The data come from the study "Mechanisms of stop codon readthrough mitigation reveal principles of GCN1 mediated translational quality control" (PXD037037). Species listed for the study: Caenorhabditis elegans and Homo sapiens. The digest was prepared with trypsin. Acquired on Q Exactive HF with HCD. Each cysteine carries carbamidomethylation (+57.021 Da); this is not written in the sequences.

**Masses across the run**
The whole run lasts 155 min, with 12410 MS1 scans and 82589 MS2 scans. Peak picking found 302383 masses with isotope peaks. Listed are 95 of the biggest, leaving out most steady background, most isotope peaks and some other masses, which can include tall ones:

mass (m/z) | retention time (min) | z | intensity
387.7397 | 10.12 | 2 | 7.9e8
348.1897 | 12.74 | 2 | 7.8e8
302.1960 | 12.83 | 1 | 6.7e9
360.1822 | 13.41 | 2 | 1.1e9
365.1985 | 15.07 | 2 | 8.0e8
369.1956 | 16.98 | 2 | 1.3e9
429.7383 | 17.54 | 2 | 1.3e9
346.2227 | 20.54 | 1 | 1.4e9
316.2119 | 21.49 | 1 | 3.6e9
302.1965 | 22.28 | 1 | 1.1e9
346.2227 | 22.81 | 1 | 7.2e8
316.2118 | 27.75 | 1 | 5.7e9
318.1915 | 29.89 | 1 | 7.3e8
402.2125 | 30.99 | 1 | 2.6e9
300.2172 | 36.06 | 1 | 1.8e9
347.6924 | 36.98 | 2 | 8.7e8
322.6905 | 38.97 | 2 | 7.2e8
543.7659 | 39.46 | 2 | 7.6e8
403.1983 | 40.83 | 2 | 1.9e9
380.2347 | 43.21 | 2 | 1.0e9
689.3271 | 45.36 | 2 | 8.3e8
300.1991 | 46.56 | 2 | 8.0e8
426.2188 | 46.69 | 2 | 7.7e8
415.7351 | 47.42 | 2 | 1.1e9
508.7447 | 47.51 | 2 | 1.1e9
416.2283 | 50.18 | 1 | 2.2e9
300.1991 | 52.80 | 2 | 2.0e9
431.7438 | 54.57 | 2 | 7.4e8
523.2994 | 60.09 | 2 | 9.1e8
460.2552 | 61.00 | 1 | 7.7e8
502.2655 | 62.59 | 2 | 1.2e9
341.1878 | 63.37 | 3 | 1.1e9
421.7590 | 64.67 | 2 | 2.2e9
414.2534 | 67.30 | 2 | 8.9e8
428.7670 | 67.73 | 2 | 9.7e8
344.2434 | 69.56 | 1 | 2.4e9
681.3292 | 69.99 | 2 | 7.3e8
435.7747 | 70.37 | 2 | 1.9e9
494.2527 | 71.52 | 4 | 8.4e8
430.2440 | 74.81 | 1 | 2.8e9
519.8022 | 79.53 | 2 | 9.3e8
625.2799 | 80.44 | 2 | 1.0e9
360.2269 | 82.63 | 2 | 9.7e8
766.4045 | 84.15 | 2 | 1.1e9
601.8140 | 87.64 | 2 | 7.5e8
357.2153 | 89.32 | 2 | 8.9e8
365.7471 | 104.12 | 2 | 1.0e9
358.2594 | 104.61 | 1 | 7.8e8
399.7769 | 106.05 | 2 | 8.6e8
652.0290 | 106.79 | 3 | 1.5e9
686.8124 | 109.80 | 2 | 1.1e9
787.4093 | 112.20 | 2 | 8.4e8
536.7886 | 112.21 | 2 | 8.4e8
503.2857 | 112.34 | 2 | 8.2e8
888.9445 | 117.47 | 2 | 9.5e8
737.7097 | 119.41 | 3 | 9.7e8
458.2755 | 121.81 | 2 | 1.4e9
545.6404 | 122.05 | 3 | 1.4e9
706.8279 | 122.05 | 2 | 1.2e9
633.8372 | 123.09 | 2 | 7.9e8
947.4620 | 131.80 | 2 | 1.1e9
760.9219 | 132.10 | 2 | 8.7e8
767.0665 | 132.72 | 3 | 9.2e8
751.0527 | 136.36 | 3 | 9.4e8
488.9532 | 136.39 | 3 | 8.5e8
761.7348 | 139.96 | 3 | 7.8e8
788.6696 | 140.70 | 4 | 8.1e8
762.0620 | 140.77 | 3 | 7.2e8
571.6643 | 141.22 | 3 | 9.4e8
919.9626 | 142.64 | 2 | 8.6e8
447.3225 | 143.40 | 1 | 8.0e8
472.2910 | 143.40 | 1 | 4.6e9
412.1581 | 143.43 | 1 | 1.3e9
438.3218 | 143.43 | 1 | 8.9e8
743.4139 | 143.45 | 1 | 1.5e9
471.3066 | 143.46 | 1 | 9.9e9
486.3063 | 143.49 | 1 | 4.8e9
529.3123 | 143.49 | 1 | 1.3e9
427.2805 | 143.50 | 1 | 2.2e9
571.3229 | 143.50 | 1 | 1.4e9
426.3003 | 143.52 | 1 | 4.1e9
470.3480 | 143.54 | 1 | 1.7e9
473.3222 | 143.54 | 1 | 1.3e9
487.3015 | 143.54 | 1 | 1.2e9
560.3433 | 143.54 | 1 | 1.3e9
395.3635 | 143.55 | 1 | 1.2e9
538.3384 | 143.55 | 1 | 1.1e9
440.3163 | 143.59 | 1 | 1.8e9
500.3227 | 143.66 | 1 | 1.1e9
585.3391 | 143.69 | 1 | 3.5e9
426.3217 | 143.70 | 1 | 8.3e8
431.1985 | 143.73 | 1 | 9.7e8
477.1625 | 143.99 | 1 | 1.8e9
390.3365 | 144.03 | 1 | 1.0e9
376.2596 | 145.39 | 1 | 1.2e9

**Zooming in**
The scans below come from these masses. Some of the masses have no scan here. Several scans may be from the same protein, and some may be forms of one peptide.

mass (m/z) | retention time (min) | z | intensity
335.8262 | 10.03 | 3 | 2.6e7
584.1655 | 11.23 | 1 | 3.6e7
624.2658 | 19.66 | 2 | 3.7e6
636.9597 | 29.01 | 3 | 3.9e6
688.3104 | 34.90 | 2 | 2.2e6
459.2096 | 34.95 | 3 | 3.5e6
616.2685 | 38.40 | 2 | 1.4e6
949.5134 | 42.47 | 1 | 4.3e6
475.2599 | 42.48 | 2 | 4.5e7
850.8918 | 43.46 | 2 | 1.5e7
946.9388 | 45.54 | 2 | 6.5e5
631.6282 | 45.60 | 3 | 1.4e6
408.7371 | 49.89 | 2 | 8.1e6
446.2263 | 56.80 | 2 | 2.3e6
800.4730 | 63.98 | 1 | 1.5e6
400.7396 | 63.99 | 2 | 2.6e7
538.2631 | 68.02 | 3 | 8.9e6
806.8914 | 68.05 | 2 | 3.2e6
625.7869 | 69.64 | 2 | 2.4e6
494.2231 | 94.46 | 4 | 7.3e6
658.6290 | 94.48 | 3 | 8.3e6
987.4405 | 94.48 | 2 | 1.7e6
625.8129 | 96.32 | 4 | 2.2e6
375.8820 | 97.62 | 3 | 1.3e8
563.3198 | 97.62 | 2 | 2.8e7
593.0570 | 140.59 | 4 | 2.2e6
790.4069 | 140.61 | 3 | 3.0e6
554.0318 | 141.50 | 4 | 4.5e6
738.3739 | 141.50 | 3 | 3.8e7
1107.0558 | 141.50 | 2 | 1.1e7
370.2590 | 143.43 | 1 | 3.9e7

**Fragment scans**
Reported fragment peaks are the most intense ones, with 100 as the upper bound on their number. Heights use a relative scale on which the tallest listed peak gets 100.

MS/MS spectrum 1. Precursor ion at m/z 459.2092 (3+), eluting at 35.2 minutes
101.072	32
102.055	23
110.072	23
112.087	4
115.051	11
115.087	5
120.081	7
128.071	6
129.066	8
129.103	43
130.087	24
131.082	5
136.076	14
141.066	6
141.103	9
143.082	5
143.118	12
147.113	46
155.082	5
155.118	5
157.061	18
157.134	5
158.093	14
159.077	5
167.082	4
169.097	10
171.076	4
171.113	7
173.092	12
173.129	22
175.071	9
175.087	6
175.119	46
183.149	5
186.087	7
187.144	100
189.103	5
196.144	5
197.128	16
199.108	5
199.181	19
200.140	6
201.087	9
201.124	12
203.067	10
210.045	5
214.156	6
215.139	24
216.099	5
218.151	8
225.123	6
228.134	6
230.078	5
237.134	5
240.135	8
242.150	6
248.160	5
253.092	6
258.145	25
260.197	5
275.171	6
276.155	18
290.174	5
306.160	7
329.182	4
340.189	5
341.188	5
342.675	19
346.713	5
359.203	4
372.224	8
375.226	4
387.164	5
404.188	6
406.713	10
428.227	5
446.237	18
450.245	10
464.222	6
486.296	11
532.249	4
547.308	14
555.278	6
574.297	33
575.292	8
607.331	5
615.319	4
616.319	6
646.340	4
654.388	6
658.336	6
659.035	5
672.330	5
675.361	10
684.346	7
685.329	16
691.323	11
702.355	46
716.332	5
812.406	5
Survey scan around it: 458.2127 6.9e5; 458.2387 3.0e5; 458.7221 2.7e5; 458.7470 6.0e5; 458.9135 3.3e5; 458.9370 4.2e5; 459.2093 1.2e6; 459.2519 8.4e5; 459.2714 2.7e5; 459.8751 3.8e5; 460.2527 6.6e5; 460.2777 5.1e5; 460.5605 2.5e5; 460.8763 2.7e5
Matched peaks: Imm-Q = 101.072 | Imm-H = 110.072 | Imm-R-NH3 = 112.087 | y1-NH3 = 158.093 | a2 = 175.071 | y1 = 175.119 | b2 = 203.067 | y2 = 306.160 | y6^2+ = 406.713 | y7^2+ = 464.222 | y4 = 547.308 | y5-NH3 = 658.336 | y5 = 675.361
Rank 1: SDM(+15.99)VDHQQLMR [90%]
Protein: Receptor-mediated endocytosis 1 isoform II (Q7KFZ3)

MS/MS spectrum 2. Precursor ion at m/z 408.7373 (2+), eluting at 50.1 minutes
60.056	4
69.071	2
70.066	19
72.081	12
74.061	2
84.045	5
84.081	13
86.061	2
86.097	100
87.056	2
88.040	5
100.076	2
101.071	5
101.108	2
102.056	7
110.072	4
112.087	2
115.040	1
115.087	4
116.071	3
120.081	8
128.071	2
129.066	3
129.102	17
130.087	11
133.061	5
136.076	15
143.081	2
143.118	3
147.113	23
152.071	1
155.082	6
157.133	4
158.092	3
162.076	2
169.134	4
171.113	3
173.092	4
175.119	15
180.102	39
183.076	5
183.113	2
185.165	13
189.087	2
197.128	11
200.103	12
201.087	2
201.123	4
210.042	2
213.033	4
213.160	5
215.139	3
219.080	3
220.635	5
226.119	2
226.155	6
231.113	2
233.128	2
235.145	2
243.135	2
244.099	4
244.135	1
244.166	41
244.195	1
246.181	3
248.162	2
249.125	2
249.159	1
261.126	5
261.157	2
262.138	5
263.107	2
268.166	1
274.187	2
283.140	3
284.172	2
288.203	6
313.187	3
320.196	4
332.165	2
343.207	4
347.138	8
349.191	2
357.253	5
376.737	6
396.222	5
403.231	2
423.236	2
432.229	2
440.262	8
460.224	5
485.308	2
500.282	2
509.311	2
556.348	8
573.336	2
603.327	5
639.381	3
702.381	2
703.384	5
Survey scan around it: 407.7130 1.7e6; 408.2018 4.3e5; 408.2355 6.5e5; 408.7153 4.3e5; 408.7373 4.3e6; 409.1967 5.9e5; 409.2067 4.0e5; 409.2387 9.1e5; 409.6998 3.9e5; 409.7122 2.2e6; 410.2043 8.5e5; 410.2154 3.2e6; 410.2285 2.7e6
Matched peaks: Imm-P = 70.066 | Imm-Q-NH3 = 84.045 | Imm-K-NH3 = 84.081 | Imm-L/I = 86.097 | Imm-Q = 101.071 | Imm-K = 101.108 | y1-H2O = 129.102 | y1-NH3 = 130.087 | y1 = 147.113 | b2-CH4SO = 197.128 | y2-H2O = 226.155 | a2 = 233.128 | y2 = 244.166 | b2 = 261.126 | b3-CH4SO = 268.166 | internal AQI = 313.187 | b3 = 332.165 | internal M(+15.99)AQ = 347.138 | y3 = 357.253 | parent-CH4SO^2+ = 376.737 | b4-CH4SO = 396.222 | a4 = 432.229 | b4 = 460.224 | y4 = 485.308 | b5-CH4SO = 509.311 | y5 = 556.348 | y6-CH4SO = 639.381 | y6 = 703.384
Rank 1: LM(+15.99)AQIPK [99%]
Protein: Receptor-mediated endocytosis 1 isoform II (Q7KFZ3)

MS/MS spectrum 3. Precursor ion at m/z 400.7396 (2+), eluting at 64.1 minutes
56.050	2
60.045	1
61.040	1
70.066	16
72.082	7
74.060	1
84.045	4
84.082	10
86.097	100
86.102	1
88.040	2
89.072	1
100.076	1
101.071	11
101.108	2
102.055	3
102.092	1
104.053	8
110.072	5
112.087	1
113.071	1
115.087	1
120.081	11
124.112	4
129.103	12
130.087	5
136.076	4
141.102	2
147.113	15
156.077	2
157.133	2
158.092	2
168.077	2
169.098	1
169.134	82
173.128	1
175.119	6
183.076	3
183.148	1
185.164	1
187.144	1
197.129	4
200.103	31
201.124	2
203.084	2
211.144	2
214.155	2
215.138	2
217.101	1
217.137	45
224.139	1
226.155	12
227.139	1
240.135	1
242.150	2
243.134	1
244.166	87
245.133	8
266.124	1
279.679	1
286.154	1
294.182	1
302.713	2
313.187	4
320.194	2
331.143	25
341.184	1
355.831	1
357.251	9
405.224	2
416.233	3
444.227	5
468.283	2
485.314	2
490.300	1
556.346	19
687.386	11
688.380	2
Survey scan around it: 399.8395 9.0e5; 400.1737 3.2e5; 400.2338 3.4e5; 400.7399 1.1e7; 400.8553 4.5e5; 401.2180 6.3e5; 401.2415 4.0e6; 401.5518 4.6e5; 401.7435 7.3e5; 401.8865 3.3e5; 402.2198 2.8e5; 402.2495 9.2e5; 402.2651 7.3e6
Relative to scan 2, this peptide measures about 16.00 Da lighter. Shared peaks include that scan's y1, y2, y3, y4 and y5. Moved by the same mass: scan 2's b2 to 245.133, b4 to 444.227, y6 to 687.386.
Matched peaks: Imm-P = 70.066 | Imm-Q-NH3 = 84.045 | Imm-K-NH3 = 84.082 | Imm-L/I = 86.097 | Imm-Q = 101.071 | Imm-K = 101.108 | Imm-M = 104.053 | y1-H2O = 129.103 | y1-NH3 = 130.087 | y1 = 147.113 | internal IP-CO = 183.148 | internal AQ = 200.103 | internal MA = 203.084 | internal IP = 211.144 | internal QI-CO = 214.155 | a2 = 217.137 | y2-H2O = 226.155 | y2-NH3 = 227.139 | internal QI = 242.150 | y2 = 244.166 | b2 = 245.133 | internal AQI = 313.187 | internal MAQ = 331.143 | y3 = 357.251 | a4 = 416.233 | b4 = 444.227 | y4-NH3 = 468.283 | y4 = 485.314 | y5 = 556.346 | y6 = 687.386
Rank 1: LMAQIPK [99%]
Protein: Receptor-mediated endocytosis 1 isoform II (Q7KFZ3)

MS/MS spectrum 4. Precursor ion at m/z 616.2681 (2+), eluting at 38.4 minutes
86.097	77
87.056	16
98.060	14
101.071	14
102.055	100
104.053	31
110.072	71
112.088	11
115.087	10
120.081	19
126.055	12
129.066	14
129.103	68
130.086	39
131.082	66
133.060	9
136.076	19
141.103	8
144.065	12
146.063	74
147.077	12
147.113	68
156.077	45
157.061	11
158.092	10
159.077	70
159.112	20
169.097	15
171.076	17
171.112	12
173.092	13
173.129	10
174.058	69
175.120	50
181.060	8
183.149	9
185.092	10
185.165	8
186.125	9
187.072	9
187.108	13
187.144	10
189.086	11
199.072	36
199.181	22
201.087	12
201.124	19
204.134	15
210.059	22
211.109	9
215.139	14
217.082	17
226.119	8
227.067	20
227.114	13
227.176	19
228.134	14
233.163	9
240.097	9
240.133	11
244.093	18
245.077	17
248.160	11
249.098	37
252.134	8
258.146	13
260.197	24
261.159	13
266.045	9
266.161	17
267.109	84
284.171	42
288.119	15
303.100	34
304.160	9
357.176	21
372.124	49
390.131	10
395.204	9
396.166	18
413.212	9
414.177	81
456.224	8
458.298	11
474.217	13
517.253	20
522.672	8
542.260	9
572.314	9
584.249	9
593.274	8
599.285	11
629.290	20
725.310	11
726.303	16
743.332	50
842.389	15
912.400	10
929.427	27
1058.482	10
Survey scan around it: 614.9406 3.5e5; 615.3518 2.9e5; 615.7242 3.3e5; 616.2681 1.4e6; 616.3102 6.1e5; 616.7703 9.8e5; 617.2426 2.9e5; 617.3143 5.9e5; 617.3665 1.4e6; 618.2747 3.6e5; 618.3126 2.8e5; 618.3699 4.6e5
Matched peaks: Imm-N = 87.056 | Imm-E = 102.055 | Imm-M = 104.053 | Imm-H = 110.072 | y1-H2O = 129.103 | y1-NH3 = 130.086 | a1 = 146.063 | y1 = 147.113 | b1 = 174.058 | y2-H2O = 266.161 | y2 = 284.171 | b2 = 303.100 | b3-H2O = 372.124 | b3 = 390.131 | y3-H2O = 395.204 | y3 = 413.212 | y4 = 542.260 | y5 = 629.290 | y6-H2O = 725.310 | y6-NH3 = 726.303 | y6 = 743.332 | y7 = 842.389 | y8-NH3 = 912.400 | y8 = 929.427 | y9 = 1058.482
Rank 1: (+42.01)-MESVNSEEHK [99%]
Protein: Receptor-mediated endocytosis 1 isoform II (Q7KFZ3)

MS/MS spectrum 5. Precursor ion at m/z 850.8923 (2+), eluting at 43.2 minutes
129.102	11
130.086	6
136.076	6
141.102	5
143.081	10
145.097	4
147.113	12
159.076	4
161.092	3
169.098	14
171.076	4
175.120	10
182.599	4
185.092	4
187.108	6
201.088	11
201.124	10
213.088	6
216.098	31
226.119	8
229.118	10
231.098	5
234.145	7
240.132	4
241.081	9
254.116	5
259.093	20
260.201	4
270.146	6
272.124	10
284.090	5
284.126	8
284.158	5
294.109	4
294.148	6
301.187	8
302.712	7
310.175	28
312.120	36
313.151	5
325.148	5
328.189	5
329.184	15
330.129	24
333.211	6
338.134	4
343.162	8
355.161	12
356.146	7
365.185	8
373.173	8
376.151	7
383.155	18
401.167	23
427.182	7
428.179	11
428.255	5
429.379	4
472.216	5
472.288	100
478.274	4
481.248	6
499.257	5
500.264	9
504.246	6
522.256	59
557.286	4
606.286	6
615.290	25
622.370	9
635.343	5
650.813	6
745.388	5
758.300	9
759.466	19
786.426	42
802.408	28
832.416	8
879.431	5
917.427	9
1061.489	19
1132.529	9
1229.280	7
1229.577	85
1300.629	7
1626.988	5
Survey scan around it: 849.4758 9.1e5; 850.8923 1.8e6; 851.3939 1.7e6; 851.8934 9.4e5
Matched peaks: internal AP-CO = 141.102 | internal AA = 143.081 | internal SA = 159.076 | internal AP = 169.098 | y1 = 175.120 | internal DP-CO = 185.092 | internal EA = 201.088 | internal TV = 201.124 | internal DP = 213.088 | internal AGS = 216.098 | internal PAG = 226.119 | a2 = 231.098 | b2-H2O = 241.081 | internal EAA-H2O = 254.116 | b2 = 259.093 | internal EAA = 272.124 | internal ADP = 284.126 | b3-H2O = 312.120 | internal PAGS = 313.151 | b3 = 330.129 | internal EAAA = 343.162 | a4 = 373.173 | b4-H2O = 383.155 | b4 = 401.167 | internal PAGSN(+0.98) = 428.179 | y4 = 472.288 | y13-H2O^2+ = 606.286 | y13^2+ = 615.290 | y14^2+ = 650.813 | y7 = 745.388 | y8 = 802.408 | y9 = 917.427 | y11 = 1061.489 | y12 = 1132.529 | y13 = 1229.577 | y14 = 1300.629
Rank 1: EEAAAPAGSN(+0.98)GSADPTVR [99%]
Protein: Receptor-mediated endocytosis 1 isoform II (Q7KFZ3)

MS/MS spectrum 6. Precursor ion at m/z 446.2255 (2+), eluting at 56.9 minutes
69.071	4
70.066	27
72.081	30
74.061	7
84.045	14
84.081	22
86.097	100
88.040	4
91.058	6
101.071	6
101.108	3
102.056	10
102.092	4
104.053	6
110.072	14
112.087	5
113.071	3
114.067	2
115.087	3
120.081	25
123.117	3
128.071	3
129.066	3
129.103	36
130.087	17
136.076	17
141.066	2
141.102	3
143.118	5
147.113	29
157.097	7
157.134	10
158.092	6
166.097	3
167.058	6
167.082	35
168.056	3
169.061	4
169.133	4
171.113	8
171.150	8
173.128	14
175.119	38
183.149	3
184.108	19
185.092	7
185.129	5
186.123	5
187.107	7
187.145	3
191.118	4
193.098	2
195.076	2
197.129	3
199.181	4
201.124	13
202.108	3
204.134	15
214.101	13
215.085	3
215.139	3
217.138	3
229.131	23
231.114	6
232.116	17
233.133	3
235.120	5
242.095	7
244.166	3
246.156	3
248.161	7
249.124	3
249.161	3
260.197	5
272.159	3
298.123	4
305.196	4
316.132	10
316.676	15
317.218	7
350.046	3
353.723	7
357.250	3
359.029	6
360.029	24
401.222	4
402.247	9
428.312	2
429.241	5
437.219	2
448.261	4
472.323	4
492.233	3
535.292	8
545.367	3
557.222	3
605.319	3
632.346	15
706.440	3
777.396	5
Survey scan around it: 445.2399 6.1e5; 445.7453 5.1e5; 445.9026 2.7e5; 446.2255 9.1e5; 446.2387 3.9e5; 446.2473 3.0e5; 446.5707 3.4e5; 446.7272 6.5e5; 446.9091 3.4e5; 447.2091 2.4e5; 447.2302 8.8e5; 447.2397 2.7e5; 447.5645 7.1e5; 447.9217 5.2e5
Matched peaks: Imm-P = 70.066 | Imm-Q-NH3 = 84.045 | Imm-K-NH3 = 84.081 | Imm-L/I = 86.097 | a1 = 101.071 | Imm-K = 101.108 | Imm-M = 104.053 | y1-H2O = 129.103 | y1-NH3 = 130.087 | y1 = 147.113 | y2-H2O = 186.123 | y2-NH3 = 187.107 | y2 = 204.134 | b2-H2O = 242.095 | internal MPS-H2O = 298.123 | internal MPS = 316.132 | y6^2+ = 316.676 | y3 = 317.218 | parent-H2O^2+ = 437.219 | y4 = 448.261 | y5 = 535.292 | b5-H2O = 557.222 | y6 = 632.346
Rank 1: QMPSMIGK [99%]
Protein: Receptor-mediated endocytosis 1 isoform II (Q7KFZ3)

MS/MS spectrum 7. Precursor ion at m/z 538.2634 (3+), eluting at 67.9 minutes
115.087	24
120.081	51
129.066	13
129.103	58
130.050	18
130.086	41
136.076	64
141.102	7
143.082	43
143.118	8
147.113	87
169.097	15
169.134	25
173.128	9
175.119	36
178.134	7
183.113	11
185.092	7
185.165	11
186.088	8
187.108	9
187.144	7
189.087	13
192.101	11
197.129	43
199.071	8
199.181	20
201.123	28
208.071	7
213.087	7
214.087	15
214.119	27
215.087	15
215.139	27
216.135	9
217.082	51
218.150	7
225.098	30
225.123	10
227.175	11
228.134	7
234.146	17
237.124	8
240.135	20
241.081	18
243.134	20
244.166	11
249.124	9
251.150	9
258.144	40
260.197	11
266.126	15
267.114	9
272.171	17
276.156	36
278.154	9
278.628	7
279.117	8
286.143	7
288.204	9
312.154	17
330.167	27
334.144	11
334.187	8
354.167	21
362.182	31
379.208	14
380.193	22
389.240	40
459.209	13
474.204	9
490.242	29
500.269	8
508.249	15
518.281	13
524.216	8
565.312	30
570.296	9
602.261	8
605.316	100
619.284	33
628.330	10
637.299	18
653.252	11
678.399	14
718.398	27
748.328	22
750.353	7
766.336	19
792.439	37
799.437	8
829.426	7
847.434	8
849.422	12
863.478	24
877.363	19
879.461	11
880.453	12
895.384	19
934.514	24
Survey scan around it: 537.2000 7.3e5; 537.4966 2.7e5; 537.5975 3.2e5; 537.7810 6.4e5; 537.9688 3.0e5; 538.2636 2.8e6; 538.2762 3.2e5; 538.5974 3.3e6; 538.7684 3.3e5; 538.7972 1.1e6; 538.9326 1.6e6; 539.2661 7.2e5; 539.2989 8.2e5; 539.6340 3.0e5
Matched peaks: y1-H2O = 129.103 | y1-NH3 = 130.086 | y1 = 147.113 | a2 = 215.139 | b2-H2O = 225.123 | b2 = 243.134 | y2-H2O = 258.144 | y2 = 276.156 | internal EIS-H2O = 312.154 | internal EIS = 330.167 | b3-H2O = 362.182 | internal IHQ = 379.208 | b3 = 380.193 | y3 = 389.240 | internal EEIS = 459.209 | b4-H2O = 490.242 | y4-H2O = 500.269 | b4 = 508.249 | y4 = 518.281 | y5 = 605.316 | b5-H2O = 619.284 | b5 = 637.299 | y6 = 718.398 | b6-H2O = 748.328 | b6 = 766.336 | y7-H2O = 829.426 | y7 = 847.434 | b7-H2O = 877.363 | b7 = 895.384
Rank 1: EIHQEEEISELEK [99%]
Protein: Receptor-mediated endocytosis 1 isoform II (Q7KFZ3)
Probable co-eluting peptide: AAAANLNYIR (2+), giving b2 = 143.082 | y1 = 175.119 | b3 = 214.119 | y2 = 288.204 | y4 = 565.312 | y6 = 792.439 | y7 = 863.478 | y8 = 934.514

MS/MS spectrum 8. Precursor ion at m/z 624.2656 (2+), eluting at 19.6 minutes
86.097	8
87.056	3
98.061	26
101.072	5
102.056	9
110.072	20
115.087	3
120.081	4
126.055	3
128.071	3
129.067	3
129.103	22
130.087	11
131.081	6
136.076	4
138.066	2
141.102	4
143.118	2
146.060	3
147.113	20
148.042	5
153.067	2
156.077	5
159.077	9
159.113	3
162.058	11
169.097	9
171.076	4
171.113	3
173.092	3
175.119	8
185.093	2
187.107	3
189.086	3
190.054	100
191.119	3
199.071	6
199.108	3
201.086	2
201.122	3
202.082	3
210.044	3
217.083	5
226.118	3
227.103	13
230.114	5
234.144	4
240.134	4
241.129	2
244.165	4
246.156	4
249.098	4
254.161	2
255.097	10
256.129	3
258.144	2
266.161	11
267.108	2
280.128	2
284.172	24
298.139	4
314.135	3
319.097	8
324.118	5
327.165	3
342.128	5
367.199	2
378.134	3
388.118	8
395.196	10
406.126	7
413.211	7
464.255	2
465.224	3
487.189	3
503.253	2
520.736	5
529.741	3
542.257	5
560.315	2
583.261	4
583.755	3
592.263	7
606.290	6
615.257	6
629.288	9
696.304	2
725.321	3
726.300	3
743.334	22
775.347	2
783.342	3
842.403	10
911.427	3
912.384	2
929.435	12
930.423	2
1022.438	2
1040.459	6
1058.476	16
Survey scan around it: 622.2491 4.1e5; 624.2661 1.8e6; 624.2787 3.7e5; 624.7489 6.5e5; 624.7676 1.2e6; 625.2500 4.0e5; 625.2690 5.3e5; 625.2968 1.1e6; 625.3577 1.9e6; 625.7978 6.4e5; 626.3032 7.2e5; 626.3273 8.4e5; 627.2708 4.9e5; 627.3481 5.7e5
Compared with scan 4, this peptide measures about 15.99 Da heavier. Shared peaks include that scan's y2, y3, y4, y5, y6, y7, y8 and y9. Shifted by that mass: that scan's b1 to 190.054, b2 to 319.097, b3 to 406.126.
Matched peaks: Imm-N = 87.056 | Imm-E = 102.056 | Imm-H = 110.072 | y1-H2O = 129.103 | y1-NH3 = 130.087 | y1 = 147.113 | internal SV-CO = 159.113 | a1 = 162.058 | internal SV-H2O = 169.097 | internal SV = 187.107 | internal ES-CO = 189.086 | b1 = 190.054 | internal ES-H2O = 199.071 | internal NS = 202.082 | internal ES = 217.083 | internal EH-H2O = 249.098 | b2-CH4SO = 255.097 | y2-H2O = 266.161 | internal EH = 267.108 | y2 = 284.172 | b2 = 319.097 | b3-CH4SO = 342.128 | a3 = 378.134 | b3-H2O = 388.118 | b3 = 406.126 | y3 = 413.211 | y8^2+ = 465.224 | b4-H2O = 487.189 | y9-H2O^2+ = 520.736 | y9^2+ = 529.741 | y4 = 542.257 | parent-CH4SO^2+ = 592.263 | parent-H2O^2+ = 615.257 | y5 = 629.288 | y6-H2O = 725.321 | y6-NH3 = 726.300 | y6 = 743.334 | y7 = 842.403 | y8-H2O = 911.427 | y8 = 929.435 | y9-H2O = 1040.459 | y9 = 1058.476
Rank 1: (+42.01)-M(+15.99)ESVNSEEHK [99%]
Protein: Receptor-mediated endocytosis 1 isoform II (Q7KFZ3)

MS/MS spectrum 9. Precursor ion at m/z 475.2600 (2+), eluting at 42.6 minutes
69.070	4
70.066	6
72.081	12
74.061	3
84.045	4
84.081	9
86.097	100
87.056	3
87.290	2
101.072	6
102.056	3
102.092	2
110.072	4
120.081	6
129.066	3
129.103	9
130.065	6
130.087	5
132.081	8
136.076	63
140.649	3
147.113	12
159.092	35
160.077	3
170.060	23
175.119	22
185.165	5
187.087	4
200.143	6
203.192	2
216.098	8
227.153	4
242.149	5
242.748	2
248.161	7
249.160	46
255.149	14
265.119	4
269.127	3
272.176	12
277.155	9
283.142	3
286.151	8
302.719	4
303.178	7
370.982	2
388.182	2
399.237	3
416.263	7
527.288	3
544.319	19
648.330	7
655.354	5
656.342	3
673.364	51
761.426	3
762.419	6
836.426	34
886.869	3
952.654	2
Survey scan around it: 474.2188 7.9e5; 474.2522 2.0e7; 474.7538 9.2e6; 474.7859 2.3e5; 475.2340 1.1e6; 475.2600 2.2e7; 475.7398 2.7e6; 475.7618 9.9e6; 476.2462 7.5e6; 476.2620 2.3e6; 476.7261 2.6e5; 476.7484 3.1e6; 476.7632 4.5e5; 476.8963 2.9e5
Matched peaks: Imm-E-H2O = 84.045 | Imm-L/I = 86.097 | Imm-Q = 101.072 | Imm-E = 102.056 | Imm-Y = 136.076 | y1 = 175.119 | internal QL = 242.149 | a2 = 249.160 | b2 = 277.155 | y2-NH3 = 286.151 | y2 = 303.178 | b3-H2O = 388.182 | y3-NH3 = 399.237 | y3 = 416.263 | y4-NH3 = 527.288 | y4 = 544.319 | y5-H2O = 655.354 | y5-NH3 = 656.342 | y5 = 673.364 | y6 = 836.426
Rank 1: IYEQLQR [99%]
Protein: Receptor-mediated endocytosis 1 isoform II (Q7KFZ3)

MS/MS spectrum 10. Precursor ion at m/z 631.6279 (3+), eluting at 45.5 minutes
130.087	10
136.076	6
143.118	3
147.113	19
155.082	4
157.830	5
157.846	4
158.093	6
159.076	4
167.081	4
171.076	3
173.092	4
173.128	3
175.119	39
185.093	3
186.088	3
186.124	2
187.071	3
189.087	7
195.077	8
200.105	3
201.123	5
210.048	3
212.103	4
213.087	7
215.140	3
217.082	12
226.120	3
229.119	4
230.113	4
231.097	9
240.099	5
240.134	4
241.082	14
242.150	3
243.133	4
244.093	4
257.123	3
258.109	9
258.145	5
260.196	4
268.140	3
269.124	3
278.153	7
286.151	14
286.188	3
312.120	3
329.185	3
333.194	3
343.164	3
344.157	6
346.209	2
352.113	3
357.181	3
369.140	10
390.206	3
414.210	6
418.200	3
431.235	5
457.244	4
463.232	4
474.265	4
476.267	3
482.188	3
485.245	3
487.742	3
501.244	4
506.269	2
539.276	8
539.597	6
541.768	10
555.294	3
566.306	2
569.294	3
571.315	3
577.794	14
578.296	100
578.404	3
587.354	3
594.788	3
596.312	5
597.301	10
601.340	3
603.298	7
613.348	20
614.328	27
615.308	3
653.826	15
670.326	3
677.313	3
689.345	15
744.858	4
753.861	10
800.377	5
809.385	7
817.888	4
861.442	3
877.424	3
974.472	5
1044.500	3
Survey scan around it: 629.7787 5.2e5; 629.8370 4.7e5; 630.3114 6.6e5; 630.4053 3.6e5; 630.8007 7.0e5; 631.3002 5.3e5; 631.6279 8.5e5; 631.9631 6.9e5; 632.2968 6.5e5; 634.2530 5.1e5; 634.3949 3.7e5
Matched peaks: y1-NH3 = 130.087 | y1 = 147.113 | a2 = 231.097 | b2-H2O = 241.082 | y2 = 278.153 | b3-H2O = 369.140 | y7^2+ = 431.235 | y4 = 463.232 | internal QTDR = 501.244 | y9^2+ = 539.276 | y10-NH3^2+ = 594.788 | y10^2+ = 603.298 | y11^2+ = 653.826 | y12^2+ = 689.345 | y13-H2O^2+ = 744.858 | y13^2+ = 753.861 | y14-NH3^2+ = 809.385 | y14^2+ = 817.888
Rank 1: EEQEATQTDRIEGQMK [99%]
Protein: Receptor-mediated endocytosis 1 isoform II (Q7KFZ3)

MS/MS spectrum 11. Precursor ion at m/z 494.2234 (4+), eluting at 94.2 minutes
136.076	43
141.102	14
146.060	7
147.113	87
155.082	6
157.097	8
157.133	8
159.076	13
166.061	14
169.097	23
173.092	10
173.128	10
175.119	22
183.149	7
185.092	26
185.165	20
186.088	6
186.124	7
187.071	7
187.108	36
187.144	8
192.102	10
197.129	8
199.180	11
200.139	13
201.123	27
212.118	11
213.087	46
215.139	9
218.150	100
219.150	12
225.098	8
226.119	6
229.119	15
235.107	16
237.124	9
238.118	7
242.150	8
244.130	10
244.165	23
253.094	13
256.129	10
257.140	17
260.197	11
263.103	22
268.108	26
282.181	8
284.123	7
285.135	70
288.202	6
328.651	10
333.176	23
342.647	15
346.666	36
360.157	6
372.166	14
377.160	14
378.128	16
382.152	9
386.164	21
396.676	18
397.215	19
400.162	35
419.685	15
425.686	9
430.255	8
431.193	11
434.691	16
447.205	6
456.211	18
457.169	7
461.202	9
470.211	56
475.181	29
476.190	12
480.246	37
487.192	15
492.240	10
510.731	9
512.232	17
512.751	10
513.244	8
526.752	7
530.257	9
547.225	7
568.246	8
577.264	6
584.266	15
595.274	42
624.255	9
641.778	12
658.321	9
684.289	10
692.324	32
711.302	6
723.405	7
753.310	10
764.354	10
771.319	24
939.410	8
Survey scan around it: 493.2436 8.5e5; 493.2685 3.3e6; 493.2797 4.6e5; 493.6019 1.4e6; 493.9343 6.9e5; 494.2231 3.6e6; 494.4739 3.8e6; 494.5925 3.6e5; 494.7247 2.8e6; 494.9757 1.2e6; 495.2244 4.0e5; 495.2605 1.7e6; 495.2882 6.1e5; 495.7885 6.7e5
Matched peaks: internal PA-CO = 141.102 | y1 = 147.113 | internal SP-CO = 157.097 | internal DA-CO = 159.076 | internal PA = 169.097 | internal SP = 185.092 | internal DA = 187.071 | y2-H2O = 200.139 | y2-NH3 = 201.123 | internal DP = 213.087 | y2 = 218.150 | internal HS = 225.098 | internal LD = 229.119 | internal DF-CO = 235.107 | internal SPA-H2O = 238.118 | internal HD = 253.094 | internal SPA = 256.129 | a2 = 257.140 | internal DF = 263.103 | internal PAL = 282.181 | b2 = 285.135 | y3 = 333.176 | b5^2+ = 342.647 | y6^2+ = 346.666 | internal PDF = 360.157 | a3 = 372.166 | b6-H2O^2+ = 377.160 | internal DFD = 378.128 | b3-H2O = 382.152 | b6^2+ = 386.164 | b3 = 400.162 | b7-H2O^2+ = 425.686 | b7^2+ = 434.691 | b8-H2O^2+ = 461.202 | b8^2+ = 470.211 | internal DPDF = 475.181 | y4 = 480.246 | internal DFHS = 487.192 | internal PALDD = 512.232 | b9^2+ = 526.752 | b4 = 547.225 | y5-H2O = 577.264 | b10^2+ = 584.266 | y5 = 595.274 | b11^2+ = 641.778 | b5 = 684.289 | y6 = 692.324 | b6-H2O = 753.310 | b6 = 771.319 | b8 = 939.410
Rank 1: FHDFHSPALDDPDFDAK [99%]
Protein: Receptor-mediated endocytosis 1 isoform II (Q7KFZ3)

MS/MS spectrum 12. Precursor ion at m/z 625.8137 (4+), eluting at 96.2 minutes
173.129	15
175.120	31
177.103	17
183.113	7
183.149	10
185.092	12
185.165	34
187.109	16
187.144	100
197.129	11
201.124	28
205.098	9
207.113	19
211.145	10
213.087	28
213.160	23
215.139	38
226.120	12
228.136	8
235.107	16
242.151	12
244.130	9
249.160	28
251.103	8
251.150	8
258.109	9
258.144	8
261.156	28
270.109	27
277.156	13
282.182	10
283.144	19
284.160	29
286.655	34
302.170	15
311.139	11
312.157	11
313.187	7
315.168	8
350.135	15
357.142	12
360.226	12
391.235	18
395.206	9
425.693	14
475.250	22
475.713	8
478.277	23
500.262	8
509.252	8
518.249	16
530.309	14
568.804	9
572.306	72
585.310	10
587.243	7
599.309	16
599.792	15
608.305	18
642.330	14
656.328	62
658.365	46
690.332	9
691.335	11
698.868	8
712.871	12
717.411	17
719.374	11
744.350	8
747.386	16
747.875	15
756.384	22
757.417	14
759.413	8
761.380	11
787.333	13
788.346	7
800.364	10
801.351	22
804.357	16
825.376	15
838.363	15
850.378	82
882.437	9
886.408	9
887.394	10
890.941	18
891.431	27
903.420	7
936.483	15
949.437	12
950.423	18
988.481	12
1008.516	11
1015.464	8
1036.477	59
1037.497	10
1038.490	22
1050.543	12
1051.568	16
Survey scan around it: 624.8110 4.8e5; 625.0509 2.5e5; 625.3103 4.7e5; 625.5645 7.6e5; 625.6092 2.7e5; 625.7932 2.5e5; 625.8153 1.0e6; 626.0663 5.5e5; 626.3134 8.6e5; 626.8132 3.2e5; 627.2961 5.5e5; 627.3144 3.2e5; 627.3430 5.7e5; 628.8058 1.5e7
Matched peaks: y2-NH3 = 244.130 | a2 = 249.160 | y2 = 261.156 | internal PGD = 270.109 | b2 = 277.156 | y5^2+ = 286.655 | internal PDV = 312.157 | internal NIS = 315.168 | internal SPGD = 357.142 | y3 = 360.226 | y4 = 475.250 | y5 = 572.306 | b9^2+ = 599.309 | b10^2+ = 656.328 | b11^2+ = 712.871 | y6 = 719.374 | b12-H2O^2+ = 747.386 | b12-NH3^2+ = 747.875 | b12^2+ = 756.384 | b15-NH3^2+ = 882.437 | b15^2+ = 890.941 | y8 = 891.431 | y9 = 988.481
Rank 1: IYEQLQREHNISPGDFPDVNK isolated at M+1 [99%]
Protein: Receptor-mediated endocytosis 1 isoform II (Q7KFZ3)

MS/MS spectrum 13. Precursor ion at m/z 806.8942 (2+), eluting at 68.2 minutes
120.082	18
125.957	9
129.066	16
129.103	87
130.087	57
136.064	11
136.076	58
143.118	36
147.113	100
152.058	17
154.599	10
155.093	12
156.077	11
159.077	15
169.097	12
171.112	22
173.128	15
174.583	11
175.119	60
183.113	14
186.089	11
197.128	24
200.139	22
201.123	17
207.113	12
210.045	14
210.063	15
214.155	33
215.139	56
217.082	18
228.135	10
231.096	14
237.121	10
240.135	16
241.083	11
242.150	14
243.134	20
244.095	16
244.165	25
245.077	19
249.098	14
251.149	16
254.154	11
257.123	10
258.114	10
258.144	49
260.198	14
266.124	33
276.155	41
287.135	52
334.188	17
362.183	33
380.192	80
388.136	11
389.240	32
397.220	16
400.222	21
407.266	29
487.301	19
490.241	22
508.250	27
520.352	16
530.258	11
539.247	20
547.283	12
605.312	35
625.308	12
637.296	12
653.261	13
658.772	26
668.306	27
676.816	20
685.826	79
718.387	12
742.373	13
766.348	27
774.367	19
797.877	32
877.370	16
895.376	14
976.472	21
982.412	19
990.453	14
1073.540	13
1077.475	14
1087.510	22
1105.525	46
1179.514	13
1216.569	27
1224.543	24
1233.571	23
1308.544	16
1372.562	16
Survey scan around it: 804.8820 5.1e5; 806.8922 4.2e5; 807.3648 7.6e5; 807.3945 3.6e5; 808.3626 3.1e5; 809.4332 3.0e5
Same neutral mass as scan 7, in a different charge state and at about the same time. The peaks in common include that scan's b5, b6, b7, y1, y2, y3, y5 and y6.
Matched peaks: y1-H2O = 129.103 | y1-NH3 = 130.087 | y1 = 147.113 | internal IS-CO = 173.128 | internal IS-H2O = 183.113 | internal IS = 201.123 | a2 = 215.139 | internal SE = 217.082 | b2 = 243.134 | internal IH = 251.149 | y2-H2O = 258.144 | internal HQ = 266.124 | y2 = 276.155 | b3-H2O = 362.183 | b3 = 380.192 | internal EEE = 388.136 | y3 = 389.240 | b4-H2O = 490.241 | b4 = 508.250 | b9-H2O^2+ = 539.247 | y5 = 605.312 | b5 = 637.296 | y11-H2O^2+ = 676.816 | y11^2+ = 685.826 | y6 = 718.387 | y12^2+ = 742.373 | b6 = 766.348 | parent-H2O^2+ = 797.877 | b7-H2O = 877.370 | b7 = 895.376 | y8 = 976.472 | b8-H2O = 990.453 | b9-H2O = 1077.475 | y9-H2O = 1087.510 | y9 = 1105.525 | y10-NH3 = 1216.569 | b10 = 1224.543 | y10 = 1233.571
Rank 1: EIHQEEEISELEK [99%]
Protein: Receptor-mediated endocytosis 1 isoform II (Q7KFZ3)

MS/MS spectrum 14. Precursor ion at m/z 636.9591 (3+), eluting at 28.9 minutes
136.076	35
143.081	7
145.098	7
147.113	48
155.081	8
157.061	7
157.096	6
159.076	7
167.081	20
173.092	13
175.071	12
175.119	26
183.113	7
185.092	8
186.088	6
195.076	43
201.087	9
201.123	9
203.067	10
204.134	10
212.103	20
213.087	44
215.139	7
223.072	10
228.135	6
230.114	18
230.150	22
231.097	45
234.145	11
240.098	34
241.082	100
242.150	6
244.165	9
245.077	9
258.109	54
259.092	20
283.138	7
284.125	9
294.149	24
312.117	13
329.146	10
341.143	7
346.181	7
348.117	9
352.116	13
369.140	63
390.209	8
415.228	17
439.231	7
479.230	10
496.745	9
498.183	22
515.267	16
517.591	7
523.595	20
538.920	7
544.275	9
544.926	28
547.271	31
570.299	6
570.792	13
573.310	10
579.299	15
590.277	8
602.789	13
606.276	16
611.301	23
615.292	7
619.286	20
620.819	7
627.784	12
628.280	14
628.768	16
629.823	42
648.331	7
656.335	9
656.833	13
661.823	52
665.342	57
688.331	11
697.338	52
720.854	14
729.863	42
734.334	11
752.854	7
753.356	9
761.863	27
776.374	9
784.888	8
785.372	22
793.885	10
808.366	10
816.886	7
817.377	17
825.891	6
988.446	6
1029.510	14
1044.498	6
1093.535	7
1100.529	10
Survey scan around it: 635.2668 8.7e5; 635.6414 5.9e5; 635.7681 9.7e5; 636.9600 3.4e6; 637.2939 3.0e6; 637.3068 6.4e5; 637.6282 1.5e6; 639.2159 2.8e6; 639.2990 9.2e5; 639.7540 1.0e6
Relative to scan 10, the neutral mass is about 15.99 Da heavier. Shared peaks include scan 10's y1. Shifted by that mass, divided by the ion's charge: scan 10's y2 to 294.149, y4 to 479.230, y7^2+ to 439.231, y9^2+ to 547.271, y10^2+ to 611.301.
Matched peaks: y1 = 147.113 | y2-CH4SO = 230.150 | a2 = 231.097 | b2-H2O = 241.082 | b2 = 259.092 | y2 = 294.149 | internal QEA = 329.146 | b3-H2O = 369.140 | y4-CH4SO = 415.228 | y7^2+ = 439.231 | y4 = 479.230 | y8^2+ = 496.745 | b4-H2O = 498.183 | y9-CH4SO^2+ = 515.267 | y5-CH4SO = 544.275 | y9^2+ = 547.271 | y10-CH4SO^2+ = 579.299 | y10-NH3^2+ = 602.789 | y10^2+ = 611.301 | y11-CH4SO^2+ = 629.823 | y11^2+ = 661.823 | y12-CH4SO^2+ = 665.342 | y12-H2O^2+ = 688.331 | y12^2+ = 697.338 | y13-CH4SO^2+ = 729.863 | y13-H2O^2+ = 752.854 | y13-NH3^2+ = 753.356 | y13^2+ = 761.863 | b14^2+ = 808.366 | y14-H2O^2+ = 816.886 | y14-NH3^2+ = 817.377 | y14^2+ = 825.891 | y9 = 1093.535
Rank 1: EEQEATQTDRIEGQM(+15.99)K [99%]
Protein: Receptor-mediated endocytosis 1 isoform II (Q7KFZ3)

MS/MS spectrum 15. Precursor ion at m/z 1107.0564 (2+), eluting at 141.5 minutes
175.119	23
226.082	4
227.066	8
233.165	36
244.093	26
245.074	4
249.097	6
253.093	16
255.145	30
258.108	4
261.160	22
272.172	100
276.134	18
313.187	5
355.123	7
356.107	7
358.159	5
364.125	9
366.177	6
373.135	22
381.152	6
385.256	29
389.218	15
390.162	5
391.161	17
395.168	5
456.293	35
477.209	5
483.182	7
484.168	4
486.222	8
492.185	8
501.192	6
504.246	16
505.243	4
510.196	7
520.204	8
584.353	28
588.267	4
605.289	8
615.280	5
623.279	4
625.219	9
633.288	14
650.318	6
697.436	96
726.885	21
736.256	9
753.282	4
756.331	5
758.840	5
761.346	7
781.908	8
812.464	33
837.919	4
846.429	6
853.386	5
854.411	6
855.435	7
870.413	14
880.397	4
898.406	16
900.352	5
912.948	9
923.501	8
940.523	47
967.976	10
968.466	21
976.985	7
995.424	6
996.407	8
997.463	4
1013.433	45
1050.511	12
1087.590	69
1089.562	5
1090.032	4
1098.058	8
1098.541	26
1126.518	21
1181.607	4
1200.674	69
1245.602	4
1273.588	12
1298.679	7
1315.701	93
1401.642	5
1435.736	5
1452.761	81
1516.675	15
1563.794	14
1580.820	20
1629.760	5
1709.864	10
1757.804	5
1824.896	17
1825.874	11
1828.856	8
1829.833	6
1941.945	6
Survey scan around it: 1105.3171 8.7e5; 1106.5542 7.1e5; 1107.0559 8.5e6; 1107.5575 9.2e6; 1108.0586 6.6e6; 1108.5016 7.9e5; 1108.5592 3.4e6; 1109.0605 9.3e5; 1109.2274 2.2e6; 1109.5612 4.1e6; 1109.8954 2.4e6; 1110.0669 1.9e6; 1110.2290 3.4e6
Matched peaks: y1 = 175.119 | a2 = 233.165 | internal QD = 244.093 | internal HD = 253.093 | y2-NH3 = 255.145 | internal EQ = 258.108 | b2 = 261.160 | y2 = 272.172 | internal FQ = 276.134 | internal LQA = 313.187 | internal QDE-H2O = 355.123 | internal HDL = 366.177 | internal QDE = 373.135 | internal QHD = 381.152 | y3 = 385.256 | b3 = 389.218 | internal FQD = 391.161 | internal EQH = 395.168 | y4 = 456.293 | internal QDEQ = 501.192 | b4 = 504.246 | internal DEQH = 510.196 | internal FQDE = 520.204 | y5 = 584.353 | a5 = 605.289 | b5-H2O = 615.280 | b5 = 633.288 | y6 = 697.436 | y12^2+ = 726.885 | b12^2+ = 758.840 | b6 = 761.346 | y13-H2O^2+ = 781.908 | y7 = 812.464 | y14-H2O^2+ = 846.429 | y14^2+ = 855.435 | b14-H2O^2+ = 870.413 | b7-H2O = 880.397 | b7 = 898.406 | y15^2+ = 912.948 | y8-NH3 = 923.501 | y8 = 940.523 | y16-H2O^2+ = 967.976 | y16-NH3^2+ = 968.466 | y16^2+ = 976.985 | b8-H2O = 995.424 | b8-NH3 = 996.407 | b8 = 1013.433 | y17^2+ = 1050.511 | y9 = 1087.590 | parent-H2O^2+ = 1098.058 | parent-NH3^2+ = 1098.541 | b9 = 1126.518 | y10 = 1200.674 | b10 = 1273.588 | y11-NH3 = 1298.679 | y11 = 1315.701 | b11 = 1401.642 | y12-NH3 = 1435.736 | y12 = 1452.761 | b12 = 1516.675 | y13-NH3 = 1563.794 | y13 = 1580.820 | b13 = 1629.760 | y14 = 1709.864 | b14 = 1757.804 | y15 = 1824.896 | b15 = 1828.856 | b16 = 1941.945
Rank 1: LFQDEQHDLFQDLQALPR [99%]
Protein: Receptor-mediated endocytosis 1 isoform II (Q7KFZ3)

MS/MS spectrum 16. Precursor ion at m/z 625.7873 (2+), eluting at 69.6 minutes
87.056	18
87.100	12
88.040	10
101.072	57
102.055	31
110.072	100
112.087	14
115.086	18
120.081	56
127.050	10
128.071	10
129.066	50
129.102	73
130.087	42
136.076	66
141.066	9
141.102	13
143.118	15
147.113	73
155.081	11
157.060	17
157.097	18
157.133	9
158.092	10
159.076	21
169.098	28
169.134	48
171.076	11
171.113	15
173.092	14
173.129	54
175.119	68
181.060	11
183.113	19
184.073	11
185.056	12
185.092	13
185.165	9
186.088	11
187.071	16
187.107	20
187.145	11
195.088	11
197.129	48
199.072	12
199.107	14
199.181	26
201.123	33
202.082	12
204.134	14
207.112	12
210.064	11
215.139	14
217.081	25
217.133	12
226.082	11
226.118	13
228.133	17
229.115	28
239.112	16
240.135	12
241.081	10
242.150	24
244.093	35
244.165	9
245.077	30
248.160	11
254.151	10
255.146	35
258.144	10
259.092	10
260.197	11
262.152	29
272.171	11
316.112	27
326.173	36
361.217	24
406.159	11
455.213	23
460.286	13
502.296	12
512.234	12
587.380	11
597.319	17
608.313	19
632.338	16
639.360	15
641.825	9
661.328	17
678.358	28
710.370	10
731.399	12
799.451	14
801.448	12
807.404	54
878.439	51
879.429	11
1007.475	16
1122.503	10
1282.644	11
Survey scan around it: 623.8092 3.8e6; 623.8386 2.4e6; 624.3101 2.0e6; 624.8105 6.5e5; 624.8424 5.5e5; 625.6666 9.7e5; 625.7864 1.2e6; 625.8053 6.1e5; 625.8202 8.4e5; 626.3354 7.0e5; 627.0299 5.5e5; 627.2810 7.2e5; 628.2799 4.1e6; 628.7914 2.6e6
Matched peaks: Imm-D = 88.040 | a2 = 101.072 | Imm-E = 102.055 | Imm-R-NH3 = 112.087 | b2 = 129.066 | y1-NH3 = 158.092 | y1 = 175.119 | b3-H2O = 226.082 | b3 = 244.093 | y2 = 262.152 | internal ADE = 316.112 | y3 = 361.217 | y4 = 460.286 | y5-NH3 = 661.328 | y5 = 678.358 | y6 = 807.404 | y7 = 878.439 | y8 = 1007.475 | y9 = 1122.503
Rank 1: GADEAEW(+31.99)VVSR [90%]
Protein: Receptor-mediated endocytosis 1 isoform II (Q7KFZ3)

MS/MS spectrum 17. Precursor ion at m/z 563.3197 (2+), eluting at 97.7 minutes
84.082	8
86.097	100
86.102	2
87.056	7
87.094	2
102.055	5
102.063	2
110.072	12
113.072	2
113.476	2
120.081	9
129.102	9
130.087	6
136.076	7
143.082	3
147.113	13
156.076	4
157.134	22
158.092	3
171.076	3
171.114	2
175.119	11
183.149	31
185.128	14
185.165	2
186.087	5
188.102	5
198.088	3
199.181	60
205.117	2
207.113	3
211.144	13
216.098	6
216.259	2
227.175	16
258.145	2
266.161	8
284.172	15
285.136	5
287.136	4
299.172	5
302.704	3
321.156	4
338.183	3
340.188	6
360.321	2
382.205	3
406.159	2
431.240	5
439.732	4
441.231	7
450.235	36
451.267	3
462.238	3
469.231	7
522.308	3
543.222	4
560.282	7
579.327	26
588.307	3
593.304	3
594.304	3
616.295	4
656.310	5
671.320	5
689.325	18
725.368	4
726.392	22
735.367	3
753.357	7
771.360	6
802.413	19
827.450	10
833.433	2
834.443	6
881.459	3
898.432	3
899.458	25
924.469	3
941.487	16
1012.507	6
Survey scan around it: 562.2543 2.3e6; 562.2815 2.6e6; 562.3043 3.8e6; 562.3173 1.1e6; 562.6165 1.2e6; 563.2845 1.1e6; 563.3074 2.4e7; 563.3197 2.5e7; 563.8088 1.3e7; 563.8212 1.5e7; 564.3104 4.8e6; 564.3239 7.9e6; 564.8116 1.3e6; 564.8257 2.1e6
Matched peaks: Imm-K-NH3 = 84.082 | Imm-L/I = 86.097 | Imm-E = 102.055 | Imm-H = 110.072 | Imm-F = 120.081 | y1-H2O = 129.102 | y1-NH3 = 130.087 | y1 = 147.113 | internal LP-CO = 183.149 | a2 = 199.181 | internal LP = 211.144 | b2 = 227.175 | y2-H2O = 266.161 | y2 = 284.172 | internal FH = 285.136 | internal PLE = 340.188 | internal EEF = 406.159 | y3 = 431.240 | y7-H2O^2+ = 441.231 | y7^2+ = 450.235 | internal PLEE = 469.231 | internal EEFH = 543.222 | y4 = 560.282 | internal PLEEF = 616.295 | y5-H2O = 671.320 | y5 = 689.325 | internal PLEEFH = 753.357 | y6 = 802.413 | y7-H2O = 881.459 | y7 = 899.458
Rank 1: LLPLEEFHK [99%]
Protein: Receptor-mediated endocytosis 1 isoform II (Q7KFZ3)
Probable co-eluting peptide: LANTFGALYR (2+), giving y1 = 175.119 | b2 = 185.128 | b3 = 299.172 | y2 = 338.183 | y3 = 451.267 | y5 = 579.327 | y6 = 726.392 | y8 = 941.487

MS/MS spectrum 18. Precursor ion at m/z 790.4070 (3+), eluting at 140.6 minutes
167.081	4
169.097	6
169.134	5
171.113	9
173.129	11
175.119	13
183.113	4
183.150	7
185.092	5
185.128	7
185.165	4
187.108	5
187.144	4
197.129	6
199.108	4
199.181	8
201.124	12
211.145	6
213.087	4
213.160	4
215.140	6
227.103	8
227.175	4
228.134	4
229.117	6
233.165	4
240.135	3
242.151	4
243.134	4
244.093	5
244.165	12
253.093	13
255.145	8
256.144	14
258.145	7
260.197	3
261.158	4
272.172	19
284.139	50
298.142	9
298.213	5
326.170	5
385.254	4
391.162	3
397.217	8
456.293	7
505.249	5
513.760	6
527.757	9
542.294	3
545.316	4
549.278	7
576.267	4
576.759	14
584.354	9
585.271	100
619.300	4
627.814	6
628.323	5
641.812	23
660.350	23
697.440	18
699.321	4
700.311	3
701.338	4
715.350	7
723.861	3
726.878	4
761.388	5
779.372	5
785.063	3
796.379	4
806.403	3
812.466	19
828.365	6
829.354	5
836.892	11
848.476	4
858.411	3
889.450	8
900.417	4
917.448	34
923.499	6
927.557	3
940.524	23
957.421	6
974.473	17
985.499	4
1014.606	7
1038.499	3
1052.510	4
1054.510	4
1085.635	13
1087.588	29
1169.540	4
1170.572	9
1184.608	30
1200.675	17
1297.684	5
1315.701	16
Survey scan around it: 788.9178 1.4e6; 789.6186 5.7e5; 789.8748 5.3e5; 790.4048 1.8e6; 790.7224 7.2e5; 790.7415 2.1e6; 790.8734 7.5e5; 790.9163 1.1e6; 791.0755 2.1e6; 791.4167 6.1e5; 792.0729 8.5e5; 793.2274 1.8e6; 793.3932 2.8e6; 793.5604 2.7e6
Compared with scan 15, this peptide measures about 156.10 Da heavier. Recurring here: scan 15's y5, y6, y7, y8, y9, y10, y11 and y12^2+. Moved by the same mass: that scan's b3 to 545.316 (b4 here), b4 to 660.350 (b5 here), b6 to 917.448 (b7 here), b7 to 1054.510 (b8 here), b8 to 1169.540 (b9 here).
Matched peaks: y1 = 175.119 | internal LP-CO = 183.150 | internal AL = 185.128 | internal DL-CO = 201.124 | internal LP = 211.145 | internal DL = 229.117 | internal LF-CO = 233.165 | internal LQ = 242.151 | internal QD = 244.093 | internal HD = 253.093 | y2-NH3 = 255.145 | internal LF = 261.158 | y2 = 272.172 | y3 = 385.254 | internal FQD = 391.162 | y4 = 456.293 | b8^2+ = 527.757 | b4 = 545.316 | b9-H2O^2+ = 576.267 | b9-NH3^2+ = 576.759 | y5 = 584.354 | b9^2+ = 585.271 | b10^2+ = 641.812 | b5 = 660.350 | y6 = 697.440 | b11^2+ = 715.350 | y12^2+ = 726.878 | b12^2+ = 779.372 | y7 = 812.466 | b13-NH3^2+ = 828.365 | b13^2+ = 836.892 | a7 = 889.450 | b7-NH3 = 900.417 | b7 = 917.448 | y8-NH3 = 923.499 | y8 = 940.524 | b8 = 1054.510 | y9 = 1087.588 | b9 = 1169.540 | y10 = 1200.675 | y11-H2O = 1297.684 | y11 = 1315.701
Rank 1: RLFQDEQHDLFQDLQALPR [99%]
Protein: Receptor-mediated endocytosis 1 isoform II (Q7KFZ3)

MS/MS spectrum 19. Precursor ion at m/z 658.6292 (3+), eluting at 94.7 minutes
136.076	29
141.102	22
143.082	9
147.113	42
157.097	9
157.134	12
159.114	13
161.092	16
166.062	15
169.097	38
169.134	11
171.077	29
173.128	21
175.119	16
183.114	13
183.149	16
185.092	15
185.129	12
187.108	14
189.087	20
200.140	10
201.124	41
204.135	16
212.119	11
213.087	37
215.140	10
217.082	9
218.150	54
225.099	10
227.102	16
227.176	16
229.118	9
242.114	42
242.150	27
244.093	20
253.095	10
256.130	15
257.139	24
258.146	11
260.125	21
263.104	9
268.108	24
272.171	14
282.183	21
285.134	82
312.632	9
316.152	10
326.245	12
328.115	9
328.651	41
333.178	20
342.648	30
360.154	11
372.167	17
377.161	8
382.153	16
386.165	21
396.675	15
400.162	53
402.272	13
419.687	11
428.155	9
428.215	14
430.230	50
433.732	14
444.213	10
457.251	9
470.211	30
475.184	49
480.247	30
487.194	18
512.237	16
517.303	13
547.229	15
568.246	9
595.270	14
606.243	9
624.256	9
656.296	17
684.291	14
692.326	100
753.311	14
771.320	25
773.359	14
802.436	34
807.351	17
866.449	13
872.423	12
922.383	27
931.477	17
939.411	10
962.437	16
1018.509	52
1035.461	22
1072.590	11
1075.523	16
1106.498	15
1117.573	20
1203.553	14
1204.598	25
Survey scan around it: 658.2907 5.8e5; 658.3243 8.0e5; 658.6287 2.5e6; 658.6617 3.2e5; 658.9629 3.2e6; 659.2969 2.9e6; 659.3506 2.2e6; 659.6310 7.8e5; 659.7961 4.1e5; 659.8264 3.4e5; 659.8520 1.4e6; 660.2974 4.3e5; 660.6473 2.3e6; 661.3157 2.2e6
The same neutral mass as scan 11, at another charge and at about the same time. Recurring here: scan 11's b8, b8^2+, y1, y2, y3, y4, y5 and y6.
Matched peaks: y1 = 147.113 | y2-H2O = 200.140 | y2-NH3 = 201.124 | y2 = 218.150 | internal SPA = 256.130 | a2 = 257.139 | internal PAL = 282.183 | b2 = 285.134 | y3-NH3 = 316.152 | internal DDP = 328.115 | y3 = 333.178 | b5^2+ = 342.648 | internal PDF = 360.154 | a3 = 372.167 | b6-H2O^2+ = 377.161 | b3-H2O = 382.153 | b6^2+ = 386.165 | b3 = 400.162 | b8^2+ = 470.211 | internal DPDF = 475.184 | y4 = 480.247 | internal DFHS = 487.194 | internal PALDD = 512.237 | b4 = 547.229 | y5 = 595.270 | a5 = 656.296 | b5 = 684.291 | y6 = 692.326 | b6-H2O = 753.311 | b6 = 771.320 | y7 = 807.351 | y8 = 922.383 | b8 = 939.411 | y9 = 1035.461 | y10 = 1106.498 | y11 = 1203.553
Rank 1: FHDFHSPALDDPDFDAK [99%]
Protein: Receptor-mediated endocytosis 1 isoform II (Q7KFZ3)

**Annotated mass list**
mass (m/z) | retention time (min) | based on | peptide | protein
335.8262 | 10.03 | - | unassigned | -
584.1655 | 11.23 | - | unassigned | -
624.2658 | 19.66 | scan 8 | (+42.01)-M(+15.99)ESVNSEEHK | Receptor-mediated endocytosis 1 isoform II (Q7KFZ3)
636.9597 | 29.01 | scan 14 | EEQEATQTDRIEGQM(+15.99)K | Receptor-mediated endocytosis 1 isoform II (Q7KFZ3)
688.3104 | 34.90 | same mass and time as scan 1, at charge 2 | SDM(+15.99)VDHQQLMR | Receptor-mediated endocytosis 1 isoform II (Q7KFZ3)
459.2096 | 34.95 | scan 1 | SDM(+15.99)VDHQQLMR | Receptor-mediated endocytosis 1 isoform II (Q7KFZ3)
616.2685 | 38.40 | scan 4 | (+42.01)-MESVNSEEHK | Receptor-mediated endocytosis 1 isoform II (Q7KFZ3)
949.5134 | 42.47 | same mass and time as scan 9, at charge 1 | IYEQLQR | Receptor-mediated endocytosis 1 isoform II (Q7KFZ3)
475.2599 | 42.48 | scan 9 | IYEQLQR | Receptor-mediated endocytosis 1 isoform II (Q7KFZ3)
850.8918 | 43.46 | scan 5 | EEAAAPAGSN(+0.98)GSADPTVR | Receptor-mediated endocytosis 1 isoform II (Q7KFZ3)
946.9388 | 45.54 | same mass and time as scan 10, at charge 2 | EEQEATQTDRIEGQMK | Receptor-mediated endocytosis 1 isoform II (Q7KFZ3)
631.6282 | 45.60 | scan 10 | EEQEATQTDRIEGQMK | Receptor-mediated endocytosis 1 isoform II (Q7KFZ3)
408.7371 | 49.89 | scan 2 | LM(+15.99)AQIPK | Receptor-mediated endocytosis 1 isoform II (Q7KFZ3)
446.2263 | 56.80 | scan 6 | QMPSMIGK | Receptor-mediated endocytosis 1 isoform II (Q7KFZ3)
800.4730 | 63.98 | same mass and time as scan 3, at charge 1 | LMAQIPK | Receptor-mediated endocytosis 1 isoform II (Q7KFZ3)
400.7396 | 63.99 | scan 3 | LMAQIPK | Receptor-mediated endocytosis 1 isoform II (Q7KFZ3)
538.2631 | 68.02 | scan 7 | EIHQEEEISELEK | Receptor-mediated endocytosis 1 isoform II (Q7KFZ3)
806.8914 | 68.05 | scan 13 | EIHQEEEISELEK | Receptor-mediated endocytosis 1 isoform II (Q7KFZ3)
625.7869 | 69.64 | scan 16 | GADEAEW(+31.99)VVSR | Receptor-mediated endocytosis 1 isoform II (Q7KFZ3)
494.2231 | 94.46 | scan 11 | FHDFHSPALDDPDFDAK | Receptor-mediated endocytosis 1 isoform II (Q7KFZ3)
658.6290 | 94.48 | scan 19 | FHDFHSPALDDPDFDAK | Receptor-mediated endocytosis 1 isoform II (Q7KFZ3)
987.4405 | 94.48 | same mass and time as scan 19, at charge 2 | FHDFHSPALDDPDFDAK | Receptor-mediated endocytosis 1 isoform II (Q7KFZ3)
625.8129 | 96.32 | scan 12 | IYEQLQREHNISPGDFPDVNK isolated at M+1 | Receptor-mediated endocytosis 1 isoform II (Q7KFZ3)
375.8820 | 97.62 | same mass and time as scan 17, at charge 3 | LLPLEEFHK | Receptor-mediated endocytosis 1 isoform II (Q7KFZ3)
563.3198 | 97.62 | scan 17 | LLPLEEFHK | Receptor-mediated endocytosis 1 isoform II (Q7KFZ3)
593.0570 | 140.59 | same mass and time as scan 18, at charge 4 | RLFQDEQHDLFQDLQALPR | Receptor-mediated endocytosis 1 isoform II (Q7KFZ3)
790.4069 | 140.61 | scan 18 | RLFQDEQHDLFQDLQALPR | Receptor-mediated endocytosis 1 isoform II (Q7KFZ3)
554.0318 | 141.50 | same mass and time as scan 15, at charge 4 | LFQDEQHDLFQDLQALPR | Receptor-mediated endocytosis 1 isoform II (Q7KFZ3)
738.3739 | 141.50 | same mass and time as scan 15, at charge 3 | LFQDEQHDLFQDLQALPR | Receptor-mediated endocytosis 1 isoform II (Q7KFZ3)
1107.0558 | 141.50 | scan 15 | LFQDEQHDLFQDLQALPR | Receptor-mediated endocytosis 1 isoform II (Q7KFZ3)
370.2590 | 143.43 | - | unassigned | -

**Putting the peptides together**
- Scans 1, 2, 3, 4, 5, 6, 7, 8, 9, 10, 11, 12, 13, 14, 15, 16, 17, 18 and 19: 14 peptides of Receptor-mediated endocytosis 1 isoform II (Q7KFZ3). These scans cover residues 50-59, 77-92, 172-184, 313-338, 501-511, 549-567, 597-604, 618-638, 673-697 and 722-732 of its 835 residues.